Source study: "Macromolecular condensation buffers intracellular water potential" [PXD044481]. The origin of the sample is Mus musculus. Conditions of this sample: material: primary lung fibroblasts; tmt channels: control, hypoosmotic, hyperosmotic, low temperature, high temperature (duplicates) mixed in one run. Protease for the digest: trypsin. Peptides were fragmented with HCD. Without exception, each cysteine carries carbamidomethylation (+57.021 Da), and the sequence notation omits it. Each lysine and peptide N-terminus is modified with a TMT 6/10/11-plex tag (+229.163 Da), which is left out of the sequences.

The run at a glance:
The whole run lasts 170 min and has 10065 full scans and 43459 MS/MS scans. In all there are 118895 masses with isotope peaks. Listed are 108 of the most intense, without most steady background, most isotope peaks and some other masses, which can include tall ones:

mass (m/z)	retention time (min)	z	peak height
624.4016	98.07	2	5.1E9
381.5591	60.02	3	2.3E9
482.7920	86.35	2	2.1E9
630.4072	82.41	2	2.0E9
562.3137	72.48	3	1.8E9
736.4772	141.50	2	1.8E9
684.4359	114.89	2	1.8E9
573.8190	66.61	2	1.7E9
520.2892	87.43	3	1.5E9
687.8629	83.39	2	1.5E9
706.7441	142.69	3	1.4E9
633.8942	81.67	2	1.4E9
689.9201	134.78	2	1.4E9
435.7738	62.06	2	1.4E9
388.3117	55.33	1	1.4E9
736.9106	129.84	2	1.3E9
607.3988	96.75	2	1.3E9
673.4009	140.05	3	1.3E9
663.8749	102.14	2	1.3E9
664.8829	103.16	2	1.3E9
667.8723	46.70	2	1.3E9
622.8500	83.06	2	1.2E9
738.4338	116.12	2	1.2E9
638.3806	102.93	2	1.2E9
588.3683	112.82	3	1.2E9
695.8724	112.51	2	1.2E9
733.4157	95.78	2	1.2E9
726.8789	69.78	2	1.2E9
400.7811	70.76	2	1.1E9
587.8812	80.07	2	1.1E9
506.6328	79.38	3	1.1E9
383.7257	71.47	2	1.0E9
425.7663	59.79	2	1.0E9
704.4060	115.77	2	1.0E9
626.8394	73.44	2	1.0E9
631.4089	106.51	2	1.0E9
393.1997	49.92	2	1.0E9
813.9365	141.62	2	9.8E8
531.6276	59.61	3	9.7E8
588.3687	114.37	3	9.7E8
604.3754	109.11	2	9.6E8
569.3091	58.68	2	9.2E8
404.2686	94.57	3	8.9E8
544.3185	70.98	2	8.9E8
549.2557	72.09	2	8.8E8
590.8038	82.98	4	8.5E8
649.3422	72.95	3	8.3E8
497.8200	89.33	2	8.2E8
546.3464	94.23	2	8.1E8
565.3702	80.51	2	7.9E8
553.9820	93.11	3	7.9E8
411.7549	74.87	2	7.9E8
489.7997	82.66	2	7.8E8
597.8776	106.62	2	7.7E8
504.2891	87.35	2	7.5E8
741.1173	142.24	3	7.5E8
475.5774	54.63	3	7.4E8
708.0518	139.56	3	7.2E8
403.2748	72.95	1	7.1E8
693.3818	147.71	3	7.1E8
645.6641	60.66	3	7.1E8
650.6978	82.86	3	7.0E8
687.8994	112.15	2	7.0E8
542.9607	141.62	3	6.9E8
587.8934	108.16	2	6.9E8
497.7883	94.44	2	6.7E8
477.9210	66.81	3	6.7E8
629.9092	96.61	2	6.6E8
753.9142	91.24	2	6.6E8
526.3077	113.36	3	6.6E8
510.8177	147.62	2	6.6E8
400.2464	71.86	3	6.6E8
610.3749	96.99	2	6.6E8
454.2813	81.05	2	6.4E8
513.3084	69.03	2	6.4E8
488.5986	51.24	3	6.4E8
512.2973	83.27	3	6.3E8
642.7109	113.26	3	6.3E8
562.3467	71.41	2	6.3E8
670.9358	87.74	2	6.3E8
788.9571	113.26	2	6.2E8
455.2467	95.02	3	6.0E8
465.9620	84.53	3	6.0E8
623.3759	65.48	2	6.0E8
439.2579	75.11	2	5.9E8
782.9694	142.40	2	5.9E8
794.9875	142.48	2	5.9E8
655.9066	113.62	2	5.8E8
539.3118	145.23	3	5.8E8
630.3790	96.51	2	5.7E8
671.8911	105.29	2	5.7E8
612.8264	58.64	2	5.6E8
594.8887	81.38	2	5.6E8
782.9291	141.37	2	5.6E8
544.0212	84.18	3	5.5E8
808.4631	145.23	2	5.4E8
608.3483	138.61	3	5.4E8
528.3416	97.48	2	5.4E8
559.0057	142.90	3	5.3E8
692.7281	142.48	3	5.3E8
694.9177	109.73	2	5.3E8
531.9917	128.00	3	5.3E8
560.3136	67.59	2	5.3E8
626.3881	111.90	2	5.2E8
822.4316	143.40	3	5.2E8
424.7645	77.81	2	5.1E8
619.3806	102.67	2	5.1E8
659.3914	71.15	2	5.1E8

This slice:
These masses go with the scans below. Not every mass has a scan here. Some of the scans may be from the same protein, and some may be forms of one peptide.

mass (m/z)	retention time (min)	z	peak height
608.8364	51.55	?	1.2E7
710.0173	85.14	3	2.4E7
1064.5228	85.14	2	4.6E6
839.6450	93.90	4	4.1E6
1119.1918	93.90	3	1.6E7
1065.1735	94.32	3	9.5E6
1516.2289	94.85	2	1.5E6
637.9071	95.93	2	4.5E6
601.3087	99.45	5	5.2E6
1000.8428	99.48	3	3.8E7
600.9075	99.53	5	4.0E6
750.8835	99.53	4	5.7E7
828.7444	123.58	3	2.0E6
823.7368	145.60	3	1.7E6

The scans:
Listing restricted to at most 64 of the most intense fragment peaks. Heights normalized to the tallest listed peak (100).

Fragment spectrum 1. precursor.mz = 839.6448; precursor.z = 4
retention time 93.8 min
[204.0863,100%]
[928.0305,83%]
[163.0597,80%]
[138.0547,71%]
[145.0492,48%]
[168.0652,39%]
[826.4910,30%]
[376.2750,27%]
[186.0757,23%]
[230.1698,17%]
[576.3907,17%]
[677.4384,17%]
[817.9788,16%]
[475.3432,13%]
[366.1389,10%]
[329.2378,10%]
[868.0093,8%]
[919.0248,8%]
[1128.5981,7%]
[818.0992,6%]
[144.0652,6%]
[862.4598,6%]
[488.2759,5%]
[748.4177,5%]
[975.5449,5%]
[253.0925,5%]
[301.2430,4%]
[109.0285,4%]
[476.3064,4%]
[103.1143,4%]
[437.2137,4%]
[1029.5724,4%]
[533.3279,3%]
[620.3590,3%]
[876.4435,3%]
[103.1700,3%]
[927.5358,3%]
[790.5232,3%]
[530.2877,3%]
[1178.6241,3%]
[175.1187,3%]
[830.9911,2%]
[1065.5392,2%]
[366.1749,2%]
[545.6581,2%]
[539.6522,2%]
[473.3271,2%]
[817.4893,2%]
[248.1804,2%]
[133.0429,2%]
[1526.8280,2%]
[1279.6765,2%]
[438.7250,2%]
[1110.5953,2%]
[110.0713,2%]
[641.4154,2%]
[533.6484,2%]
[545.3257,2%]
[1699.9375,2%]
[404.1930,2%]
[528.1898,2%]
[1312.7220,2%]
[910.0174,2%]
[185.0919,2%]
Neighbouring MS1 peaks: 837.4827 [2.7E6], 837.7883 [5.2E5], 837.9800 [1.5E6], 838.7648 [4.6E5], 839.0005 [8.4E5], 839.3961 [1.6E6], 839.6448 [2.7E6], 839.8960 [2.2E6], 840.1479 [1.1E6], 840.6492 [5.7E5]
Suggested sequence: VFGSQN[+1702.5813]LTTVK as its M+1 isotope, 90%
From: Hypoxia up-regulated protein 1 (Hyou1, Q9JKR6)
Matched peaks: 204.0863 = ox HexNAc, 928.0305 = Y1++, 138.0547 = ox HexNAc fragment, 168.0652 = ox HexNAc-2H2O, 826.4910 = Y0++, 376.2750 = y1+, 186.0757 = ox HexNAc-H2O, 230.1698 = cleaved tag, 576.3907 = y3+, 677.4384 = y4+, 475.3432 = y2+, 366.1389 = ox HexHexNAc, 329.2378 = b1+, 144.0652 = ox HexNAc fragment, 862.4598 = b6+, 748.4177 = b5+, 975.5449 = b7+, 301.2430 = a1+, 476.3064 = b2+, 1029.5724 = Y2++, 533.3279 = b3+, 620.3590 = b4+, 790.5232 = y5+, 1110.5953 = Y3++, 528.1898 = ox Hex2HexNAc

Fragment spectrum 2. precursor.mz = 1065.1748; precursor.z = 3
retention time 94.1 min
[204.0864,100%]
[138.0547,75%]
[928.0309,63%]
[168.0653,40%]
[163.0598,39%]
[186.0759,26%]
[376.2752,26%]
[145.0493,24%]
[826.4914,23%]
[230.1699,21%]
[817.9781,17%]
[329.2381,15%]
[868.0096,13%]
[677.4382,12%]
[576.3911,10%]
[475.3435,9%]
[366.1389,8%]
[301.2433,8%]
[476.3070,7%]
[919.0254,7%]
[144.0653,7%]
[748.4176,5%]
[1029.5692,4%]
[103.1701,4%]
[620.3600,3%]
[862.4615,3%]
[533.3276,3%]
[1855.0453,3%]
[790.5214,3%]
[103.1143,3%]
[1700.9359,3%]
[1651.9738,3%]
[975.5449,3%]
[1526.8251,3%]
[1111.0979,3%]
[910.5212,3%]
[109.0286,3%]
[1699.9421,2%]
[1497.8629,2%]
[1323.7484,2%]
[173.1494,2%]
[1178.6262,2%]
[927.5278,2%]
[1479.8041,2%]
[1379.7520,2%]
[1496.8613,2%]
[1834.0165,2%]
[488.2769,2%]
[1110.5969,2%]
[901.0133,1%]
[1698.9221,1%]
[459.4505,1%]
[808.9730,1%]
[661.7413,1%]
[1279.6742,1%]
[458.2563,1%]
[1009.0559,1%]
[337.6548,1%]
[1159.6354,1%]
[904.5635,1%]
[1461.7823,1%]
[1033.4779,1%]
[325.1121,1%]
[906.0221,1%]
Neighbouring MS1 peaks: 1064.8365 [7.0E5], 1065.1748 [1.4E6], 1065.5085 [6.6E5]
Suggested sequence: VFGSQN[+1540.5285]LTTVK as its M+1 isotope, 90%
From: Hypoxia up-regulated protein 1 (Hyou1, Q9JKR6)
Matched peaks: 204.0864 = ox HexNAc, 138.0547 = ox HexNAc fragment, 928.0309 = Y1++, 168.0653 = ox HexNAc-2H2O, 186.0759 = ox HexNAc-H2O, 376.2752 = y1+, 826.4914 = Y0++, 230.1699 = cleaved tag, 329.2381 = b1+, 677.4382 = y4+, 576.3911 = y3+, 475.3435 = y2+, 366.1389 = ox HexHexNAc, 301.2433 = a1+, 476.3070 = b2+, 144.0653 = ox HexNAc fragment, 748.4176 = b5+, 1029.5692 = Y2++, 620.3600 = b4+, 862.4615 = b6+, 533.3276 = b3+, 1855.0453 = Y1+, 790.5214 = y5+, 1651.9738 = Y0+, 975.5449 = b7+, 1111.0979 = Y3++ isotope, 1323.7484 = y10+, 1110.5969 = Y3++, 1159.6354 = b9-H2O+, 904.5635 = y6+

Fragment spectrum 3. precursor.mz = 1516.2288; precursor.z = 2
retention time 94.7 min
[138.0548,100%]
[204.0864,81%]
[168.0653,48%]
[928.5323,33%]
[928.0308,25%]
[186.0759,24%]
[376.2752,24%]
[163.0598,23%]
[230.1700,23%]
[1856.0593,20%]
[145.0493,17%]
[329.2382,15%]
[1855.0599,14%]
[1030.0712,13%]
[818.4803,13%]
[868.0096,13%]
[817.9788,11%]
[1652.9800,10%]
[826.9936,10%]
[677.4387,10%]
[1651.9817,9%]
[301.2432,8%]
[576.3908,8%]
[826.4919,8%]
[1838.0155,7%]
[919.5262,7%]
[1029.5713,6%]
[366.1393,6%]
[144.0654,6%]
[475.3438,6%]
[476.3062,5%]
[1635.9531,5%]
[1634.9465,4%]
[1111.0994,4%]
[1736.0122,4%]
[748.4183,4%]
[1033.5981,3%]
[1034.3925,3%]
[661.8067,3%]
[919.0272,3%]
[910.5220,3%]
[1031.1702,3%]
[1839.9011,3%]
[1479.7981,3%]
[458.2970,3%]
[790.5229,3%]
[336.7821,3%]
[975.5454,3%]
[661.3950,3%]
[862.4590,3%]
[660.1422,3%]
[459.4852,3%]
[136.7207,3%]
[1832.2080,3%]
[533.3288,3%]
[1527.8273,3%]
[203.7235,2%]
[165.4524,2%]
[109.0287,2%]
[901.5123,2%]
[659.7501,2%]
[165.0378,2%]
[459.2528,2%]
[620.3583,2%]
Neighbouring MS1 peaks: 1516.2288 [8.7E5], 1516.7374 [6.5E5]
Suggested sequence: VFGSQN[+1378.4757]LTTVK as its M+1 isotope, 90%
From: Hypoxia up-regulated protein 1 (Hyou1, Q9JKR6)
Matched peaks: 138.0548 = ox HexNAc fragment, 204.0864 = ox HexNAc, 168.0653 = ox HexNAc-2H2O, 928.5323 = Y1++ isotope, 928.0308 = Y1++, 186.0759 = ox HexNAc-H2O, 376.2752 = y1+, 230.1700 = cleaved tag, 1856.0593 = Y1+ isotope, 329.2382 = b1+, 1855.0599 = Y1+, 1030.0712 = Y2++ isotope, 1652.9800 = Y0+ isotope, 826.9936 = Y0++ isotope, 677.4387 = y4+, 1651.9817 = Y0+, 301.2432 = a1+, 576.3908 = y3+, 826.4919 = Y0++, 1029.5713 = Y2++, 366.1393 = ox HexHexNAc, 144.0654 = ox HexNAc fragment, 475.3438 = y2+, 476.3062 = b2+, 748.4183 = b5+, 458.2970 = b2-H2O+, 790.5229 = y5+, 975.5454 = b7+, 862.4590 = b6+, 533.3288 = b3+, 620.3583 = b4+

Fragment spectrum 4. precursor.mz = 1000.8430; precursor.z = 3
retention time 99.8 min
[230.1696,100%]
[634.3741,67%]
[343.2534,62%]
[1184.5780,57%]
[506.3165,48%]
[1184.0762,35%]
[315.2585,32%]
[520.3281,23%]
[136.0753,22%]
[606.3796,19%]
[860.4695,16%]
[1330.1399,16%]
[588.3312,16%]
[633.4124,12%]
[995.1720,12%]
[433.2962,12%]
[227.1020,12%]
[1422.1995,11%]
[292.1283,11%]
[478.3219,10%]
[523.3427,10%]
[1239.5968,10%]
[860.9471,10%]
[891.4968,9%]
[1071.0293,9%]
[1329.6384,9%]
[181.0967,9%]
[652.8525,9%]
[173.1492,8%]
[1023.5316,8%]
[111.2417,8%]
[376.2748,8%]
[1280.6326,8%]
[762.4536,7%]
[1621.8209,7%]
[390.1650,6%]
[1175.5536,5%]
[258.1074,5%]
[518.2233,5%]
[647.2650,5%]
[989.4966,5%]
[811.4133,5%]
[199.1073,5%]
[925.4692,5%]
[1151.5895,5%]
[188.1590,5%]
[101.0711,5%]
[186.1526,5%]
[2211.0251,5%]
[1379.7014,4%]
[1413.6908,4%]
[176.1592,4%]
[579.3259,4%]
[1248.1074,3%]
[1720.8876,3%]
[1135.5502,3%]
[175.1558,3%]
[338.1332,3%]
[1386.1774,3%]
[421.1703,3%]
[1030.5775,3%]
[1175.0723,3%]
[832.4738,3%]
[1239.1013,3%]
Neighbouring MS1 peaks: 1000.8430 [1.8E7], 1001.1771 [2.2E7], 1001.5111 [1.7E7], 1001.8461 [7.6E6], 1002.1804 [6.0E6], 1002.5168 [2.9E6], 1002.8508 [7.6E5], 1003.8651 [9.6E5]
Suggested sequence: LYQPEYQEVSTEEQREEISGK, 99%
From: Hypoxia up-regulated protein 1 (Hyou1, Q9JKR6)
Matched peaks: 230.1696 = cleaved tag, 634.3741 = b3+, 343.2534 = b1+, 1184.5780 = y18++ isotope, 506.3165 = b2+, 1184.0762 = y18++, 315.2585 = a1+, 520.3281 = y3+, 136.0753 = imm. Y, 606.3796 = a3+, 860.4695 = b5+, 1330.1399 = y20++ isotope, 588.3312 = y8++, 633.4124 = y4+, 995.1720 = precursor-NH3+++, 433.2962 = y2+, 227.1020 = int PE, 292.1283 = int YQ, 478.3219 = a2+, 1239.5968 = y19-NH3++, 860.9471 = y13++, 891.4968 = y6+, 1071.0293 = y16++, 1329.6384 = y20++, 652.8525 = y9++, 1023.5316 = b6+, 376.2748 = y1+, 1280.6326 = b8+, 762.4536 = y5+, 1621.8209 = y12+, 390.1650 = int PEY, 1175.5536 = b17-H2O++, 258.1074 = int QE, 518.2233 = int YQPE, 647.2650 = int PEYQE, 989.4966 = y15++, 811.4133 = y12++, 199.1073 = int PE-CO, 925.4692 = y14++, 1151.5895 = b7+, 101.0711 = imm. Q, 1379.7014 = b9+, 579.3259 = y8-H2O++, 1248.1074 = y19++, 1720.8876 = y13+, 1135.5502 = y17++, 421.1703 = int EYQ, 1030.5775 = y7-NH3+, 1175.0723 = y18-H2O++, 832.4738 = a5+, 1239.1013 = y19-H2O++

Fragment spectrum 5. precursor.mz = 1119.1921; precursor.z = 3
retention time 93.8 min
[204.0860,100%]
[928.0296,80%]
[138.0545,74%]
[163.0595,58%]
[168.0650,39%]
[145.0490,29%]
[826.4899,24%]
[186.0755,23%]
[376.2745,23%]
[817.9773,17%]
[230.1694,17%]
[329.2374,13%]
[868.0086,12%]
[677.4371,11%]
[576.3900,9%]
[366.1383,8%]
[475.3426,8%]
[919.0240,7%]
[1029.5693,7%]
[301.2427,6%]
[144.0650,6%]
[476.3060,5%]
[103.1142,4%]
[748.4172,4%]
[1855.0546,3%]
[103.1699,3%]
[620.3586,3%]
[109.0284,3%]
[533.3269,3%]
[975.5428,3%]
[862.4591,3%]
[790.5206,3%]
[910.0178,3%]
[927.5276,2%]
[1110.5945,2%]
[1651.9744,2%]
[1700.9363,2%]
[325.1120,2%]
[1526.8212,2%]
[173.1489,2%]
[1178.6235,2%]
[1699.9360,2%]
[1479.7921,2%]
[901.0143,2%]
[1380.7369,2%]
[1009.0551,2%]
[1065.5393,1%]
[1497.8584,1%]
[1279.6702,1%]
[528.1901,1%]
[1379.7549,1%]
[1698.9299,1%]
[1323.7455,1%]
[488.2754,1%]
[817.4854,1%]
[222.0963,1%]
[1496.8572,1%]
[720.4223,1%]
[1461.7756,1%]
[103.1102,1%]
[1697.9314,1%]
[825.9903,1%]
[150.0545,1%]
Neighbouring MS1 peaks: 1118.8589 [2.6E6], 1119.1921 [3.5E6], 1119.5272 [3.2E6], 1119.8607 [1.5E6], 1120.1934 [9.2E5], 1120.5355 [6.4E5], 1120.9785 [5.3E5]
Suggested sequence: VFGSQN[+1702.5813]LTTVK as its M+1 isotope, 90%
From: Hypoxia up-regulated protein 1 (Hyou1, Q9JKR6)
Matched peaks: 204.0860 = ox HexNAc, 928.0296 = Y1++, 138.0545 = ox HexNAc fragment, 168.0650 = ox HexNAc-2H2O, 826.4899 = Y0++, 186.0755 = ox HexNAc-H2O, 376.2745 = y1+, 230.1694 = cleaved tag, 329.2374 = b1+, 677.4371 = y4+, 576.3900 = y3+, 366.1383 = ox HexHexNAc, 475.3426 = y2+, 1029.5693 = Y2++, 301.2427 = a1+, 144.0650 = ox HexNAc fragment, 476.3060 = b2+, 748.4172 = b5+, 1855.0546 = Y1+, 620.3586 = b4+, 533.3269 = b3+, 975.5428 = b7+, 862.4591 = b6+, 790.5206 = y5+, 1110.5945 = Y3++, 1651.9744 = Y0+, 528.1901 = ox Hex2HexNAc, 1323.7455 = y10+, 720.4223 = a5+

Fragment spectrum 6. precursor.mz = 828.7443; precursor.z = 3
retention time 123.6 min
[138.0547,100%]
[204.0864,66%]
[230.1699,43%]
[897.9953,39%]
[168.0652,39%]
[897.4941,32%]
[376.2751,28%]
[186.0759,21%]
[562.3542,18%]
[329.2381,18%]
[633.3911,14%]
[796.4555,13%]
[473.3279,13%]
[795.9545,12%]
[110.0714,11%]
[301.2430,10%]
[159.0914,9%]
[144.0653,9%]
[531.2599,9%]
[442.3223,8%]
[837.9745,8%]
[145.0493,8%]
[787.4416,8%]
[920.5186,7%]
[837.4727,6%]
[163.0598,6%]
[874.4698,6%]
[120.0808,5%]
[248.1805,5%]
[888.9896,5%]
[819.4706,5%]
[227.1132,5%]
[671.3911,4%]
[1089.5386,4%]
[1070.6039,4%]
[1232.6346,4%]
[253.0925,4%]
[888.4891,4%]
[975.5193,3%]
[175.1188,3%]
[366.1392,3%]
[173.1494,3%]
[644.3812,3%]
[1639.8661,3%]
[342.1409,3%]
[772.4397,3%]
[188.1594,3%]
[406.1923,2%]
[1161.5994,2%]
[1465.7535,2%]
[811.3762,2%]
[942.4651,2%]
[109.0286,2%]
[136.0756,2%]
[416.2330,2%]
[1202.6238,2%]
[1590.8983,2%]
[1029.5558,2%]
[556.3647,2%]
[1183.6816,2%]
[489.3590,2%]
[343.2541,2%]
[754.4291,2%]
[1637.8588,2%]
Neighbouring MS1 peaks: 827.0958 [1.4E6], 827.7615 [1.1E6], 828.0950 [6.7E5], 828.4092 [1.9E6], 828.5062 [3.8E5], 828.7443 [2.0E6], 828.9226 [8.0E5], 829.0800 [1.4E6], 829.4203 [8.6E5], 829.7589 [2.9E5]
Suggested sequence: VIN[+892.3172]DTWAWK as its M+1 isotope, 90%
From: Hypoxia up-regulated protein 1 (Hyou1, Q9JKR6)
Matched peaks: 138.0547 = ox HexNAc fragment, 204.0864 = ox HexNAc, 230.1699 = cleaved tag, 897.9953 = Y1++ isotope, 168.0652 = ox HexNAc-2H2O, 897.4941 = Y1++, 376.2751 = y1+, 186.0759 = ox HexNAc-H2O, 562.3542 = y2+, 329.2381 = b1+, 633.3911 = y3+, 796.4555 = Y0++ isotope, 795.9545 = Y0++, 301.2430 = a1+, 159.0914 = imm. W, 144.0653 = ox HexNAc fragment, 442.3223 = b2+, 920.5186 = y5+, 819.4706 = y4+, 671.3911 = b4+, 366.1392 = ox HexHexNAc, 772.4397 = b5+, 1590.8983 = Y0+, 1029.5558 = b7+, 556.3647 = b3+, 754.4291 = b5-H2O+

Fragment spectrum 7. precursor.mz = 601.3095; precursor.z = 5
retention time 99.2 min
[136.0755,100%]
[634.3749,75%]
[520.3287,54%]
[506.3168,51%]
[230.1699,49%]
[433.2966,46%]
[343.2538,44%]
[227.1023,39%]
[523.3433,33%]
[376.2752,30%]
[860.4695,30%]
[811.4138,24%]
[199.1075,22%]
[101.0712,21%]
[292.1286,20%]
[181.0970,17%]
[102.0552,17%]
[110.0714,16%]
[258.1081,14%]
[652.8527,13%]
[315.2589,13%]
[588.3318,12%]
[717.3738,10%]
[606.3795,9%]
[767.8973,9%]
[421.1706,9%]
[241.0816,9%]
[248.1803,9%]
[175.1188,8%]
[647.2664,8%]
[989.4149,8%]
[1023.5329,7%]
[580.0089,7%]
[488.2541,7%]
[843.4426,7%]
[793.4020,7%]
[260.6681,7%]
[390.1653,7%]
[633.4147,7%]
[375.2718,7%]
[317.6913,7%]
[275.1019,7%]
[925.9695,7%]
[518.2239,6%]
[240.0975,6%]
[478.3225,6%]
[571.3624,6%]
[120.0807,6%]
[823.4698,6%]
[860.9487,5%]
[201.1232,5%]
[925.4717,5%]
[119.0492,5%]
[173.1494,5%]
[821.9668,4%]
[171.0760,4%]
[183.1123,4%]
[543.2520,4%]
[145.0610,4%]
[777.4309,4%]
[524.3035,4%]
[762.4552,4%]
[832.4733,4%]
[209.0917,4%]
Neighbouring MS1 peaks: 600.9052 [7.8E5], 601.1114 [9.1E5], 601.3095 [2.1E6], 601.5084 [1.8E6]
Suggested sequence: LYQPEYQEVSTEEQREEISGK as its M+2 isotope, 98%
From: Hypoxia up-regulated protein 1 (Hyou1, Q9JKR6)
Matched peaks: 136.0755 = imm. Y, 634.3749 = b3+, 520.3287 = y3+, 506.3168 = b2+, 230.1699 = cleaved tag, 433.2966 = y2+, 343.2538 = b1+, 227.1023 = int PE, 376.2752 = y1+, 860.4695 = b5+, 811.4138 = y12++, 199.1075 = int PE-CO, 101.0712 = imm. Q, 292.1286 = int YQ, 102.0552 = imm. E, 258.1081 = int QE, 652.8527 = y9++, 315.2589 = a1+, 588.3318 = y8++, 717.3738 = y10++, 606.3795 = a3+, 767.8973 = y11++, 421.1706 = int EYQ, 647.2664 = int PEYQE, 1023.5329 = b6+, 843.4426 = b5-NH3+, 260.6681 = y3++, 390.1653 = int PEY, 633.4147 = y4+, 925.9695 = y14++ isotope, 518.2239 = int YQPE, 240.0975 = int QE-H2O, 478.3225 = a2+, 860.9487 = y13++, 201.1232 = int IS, 925.4717 = y14++, 183.1123 = int IS-H2O, 543.2520 = int EEQR, 145.0610 = int SG, 524.3035 = y7++, 762.4552 = y5+, 832.4733 = a5+, 209.0917 = int PE-H2O

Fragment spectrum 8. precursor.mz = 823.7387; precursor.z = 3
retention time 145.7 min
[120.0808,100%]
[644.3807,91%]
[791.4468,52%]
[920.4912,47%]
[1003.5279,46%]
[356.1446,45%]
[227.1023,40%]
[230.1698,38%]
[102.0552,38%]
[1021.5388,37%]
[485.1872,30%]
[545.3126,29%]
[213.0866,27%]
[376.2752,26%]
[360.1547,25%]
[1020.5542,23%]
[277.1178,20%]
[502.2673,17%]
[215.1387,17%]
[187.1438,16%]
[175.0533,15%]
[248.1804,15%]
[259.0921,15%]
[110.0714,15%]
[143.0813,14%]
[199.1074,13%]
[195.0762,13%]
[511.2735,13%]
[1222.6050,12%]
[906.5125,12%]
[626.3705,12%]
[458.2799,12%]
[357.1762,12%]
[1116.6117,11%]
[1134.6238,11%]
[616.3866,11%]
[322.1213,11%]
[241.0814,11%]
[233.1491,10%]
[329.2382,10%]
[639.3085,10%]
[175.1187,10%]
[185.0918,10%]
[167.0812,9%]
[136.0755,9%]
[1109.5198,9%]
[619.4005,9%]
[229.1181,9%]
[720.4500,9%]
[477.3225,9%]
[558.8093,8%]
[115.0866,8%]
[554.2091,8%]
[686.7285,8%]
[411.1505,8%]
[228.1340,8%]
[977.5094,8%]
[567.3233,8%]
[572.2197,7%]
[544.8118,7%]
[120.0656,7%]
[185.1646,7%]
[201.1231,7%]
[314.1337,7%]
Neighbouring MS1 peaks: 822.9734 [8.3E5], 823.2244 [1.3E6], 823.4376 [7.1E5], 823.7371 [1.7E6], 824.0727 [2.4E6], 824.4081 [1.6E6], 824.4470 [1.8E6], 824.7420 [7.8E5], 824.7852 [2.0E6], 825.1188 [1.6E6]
Suggested sequence: VESVFETLVEDSPEEESTLT, 99%
From: Hypoxia up-regulated protein 1 (Hyou1, Q9JKR6)
Matched peaks: 120.0808 = imm. F, 644.3807 = b4+, 791.4468 = b5+, 920.4912 = b6+, 1003.5279 = b7-H2O+, 356.1446 = int PEE, 227.1023 = int PE, 230.1698 = cleaved tag, 102.0552 = y1-H2O+, 1021.5388 = b7+, 485.1872 = int PEEE, 545.3126 = b3+, 277.1178 = int FE, 215.1387 = y2-H2O+, 259.0921 = int EE, 199.1074 = int PE-CO, 626.3705 = b4-H2O+, 458.2799 = b2+, 1116.6117 = b8-H2O+, 1134.6238 = b8+, 616.3866 = a4+, 241.0814 = int EE-H2O, 233.1491 = y2+, 329.2382 = b1+, 185.0918 = int SP, 167.0812 = int SP-H2O, 229.1181 = int VE, 572.2197 = int PEEES, 120.0656 = y1+, 201.1231 = int VE-CO, 314.1337 = int SPE

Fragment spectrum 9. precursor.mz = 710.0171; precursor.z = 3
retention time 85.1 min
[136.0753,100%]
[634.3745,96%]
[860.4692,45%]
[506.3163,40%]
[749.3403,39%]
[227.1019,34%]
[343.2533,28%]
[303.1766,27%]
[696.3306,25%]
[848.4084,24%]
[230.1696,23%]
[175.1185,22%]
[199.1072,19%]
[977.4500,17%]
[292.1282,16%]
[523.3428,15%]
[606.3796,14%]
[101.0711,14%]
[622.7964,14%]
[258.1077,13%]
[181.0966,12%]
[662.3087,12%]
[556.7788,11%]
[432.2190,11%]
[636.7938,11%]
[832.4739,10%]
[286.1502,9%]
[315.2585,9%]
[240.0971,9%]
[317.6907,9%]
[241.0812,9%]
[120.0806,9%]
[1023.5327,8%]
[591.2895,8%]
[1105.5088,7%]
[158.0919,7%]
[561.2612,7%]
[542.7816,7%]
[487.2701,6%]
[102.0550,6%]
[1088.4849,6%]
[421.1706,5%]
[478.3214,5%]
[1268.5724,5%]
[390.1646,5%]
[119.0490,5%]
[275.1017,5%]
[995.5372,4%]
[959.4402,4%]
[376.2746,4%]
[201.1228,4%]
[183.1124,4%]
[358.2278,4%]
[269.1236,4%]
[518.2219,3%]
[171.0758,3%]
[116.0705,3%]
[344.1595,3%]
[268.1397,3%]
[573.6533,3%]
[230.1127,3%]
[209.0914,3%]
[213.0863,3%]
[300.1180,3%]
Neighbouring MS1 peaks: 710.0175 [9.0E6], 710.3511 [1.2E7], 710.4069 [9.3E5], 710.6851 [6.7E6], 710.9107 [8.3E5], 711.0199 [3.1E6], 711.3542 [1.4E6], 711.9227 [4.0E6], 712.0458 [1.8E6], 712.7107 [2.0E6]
Relative to scan 4, the neutral mass is about 872.48 Da lighter. Shared peaks include that scan's b1+, b2+, b3+, b5+ and b6+. Moved by the same mass: scan 4's y12+ to 749.3403 (y6+ here), y13+ to 848.4084 (y7+ here).
Suggested sequence: LYQPEYQEVSTEEQR, 99%
From: Hypoxia up-regulated protein 1 (Hyou1, Q9JKR6)
Matched peaks: 136.0753 = imm. Y, 634.3745 = b3+, 860.4692 = b5+, 506.3163 = b2+, 749.3403 = y6+, 227.1019 = int PE, 343.2533 = b1+, 303.1766 = y2+, 848.4084 = y7+, 230.1696 = cleaved tag, 175.1185 = y1+, 199.1072 = int PE-CO, 977.4500 = y8+, 292.1282 = int YQ, 606.3796 = a3+, 101.0711 = imm. Q, 258.1077 = int QE, 662.3087 = y5+, 432.2190 = y3+, 832.4739 = a5+, 286.1502 = y2-NH3+, 315.2585 = a1+, 240.0971 = int QE-H2O, 1023.5327 = b6+, 1105.5088 = y9+, 158.0919 = y1-NH3+, 561.2612 = y4+, 102.0550 = imm. E, 1088.4849 = y9-NH3+, 421.1706 = int EYQ, 478.3214 = a2+, 1268.5724 = y10+, 390.1646 = int PEY, 995.5372 = a6+, 959.4402 = y8-H2O+, 518.2219 = int YQPE, 230.1127 = int QE-CO, 209.0914 = int PE-H2O

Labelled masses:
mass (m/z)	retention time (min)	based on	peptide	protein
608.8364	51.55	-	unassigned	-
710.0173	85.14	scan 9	LYQPEYQEVSTEEQR	Hyou1
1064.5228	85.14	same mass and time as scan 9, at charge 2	LYQPEYQEVSTEEQR	Hyou1
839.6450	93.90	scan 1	VFGSQN[+1702.5813]LTTVK as its M+1 isotope	Hyou1
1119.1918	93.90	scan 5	VFGSQN[+1702.5813]LTTVK as its M+1 isotope	Hyou1
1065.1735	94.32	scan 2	VFGSQN[+1540.5285]LTTVK as its M+1 isotope	Hyou1
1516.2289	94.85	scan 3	VFGSQN[+1378.4757]LTTVK as its M+1 isotope	Hyou1
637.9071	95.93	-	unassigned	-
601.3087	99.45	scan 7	LYQPEYQEVSTEEQREEISGK as its M+2 isotope	Hyou1
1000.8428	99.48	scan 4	LYQPEYQEVSTEEQREEISGK	Hyou1
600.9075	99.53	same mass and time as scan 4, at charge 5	LYQPEYQEVSTEEQREEISGK	Hyou1
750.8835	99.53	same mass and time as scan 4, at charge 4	LYQPEYQEVSTEEQREEISGK	Hyou1
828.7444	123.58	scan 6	VIN[+892.3172]DTWAWK as its M+1 isotope	Hyou1
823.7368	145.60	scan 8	VESVFETLVEDSPEEESTLT	Hyou1

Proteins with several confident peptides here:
- Scans 1, 2, 3, 4, 5, 6, 7, 8 and 9: 5 peptides of Hypoxia up-regulated protein 1 (Hyou1, Q9JKR6). These scans cover residues 510-520, 556-575, 754-774 and 860-868 of its 999 residues.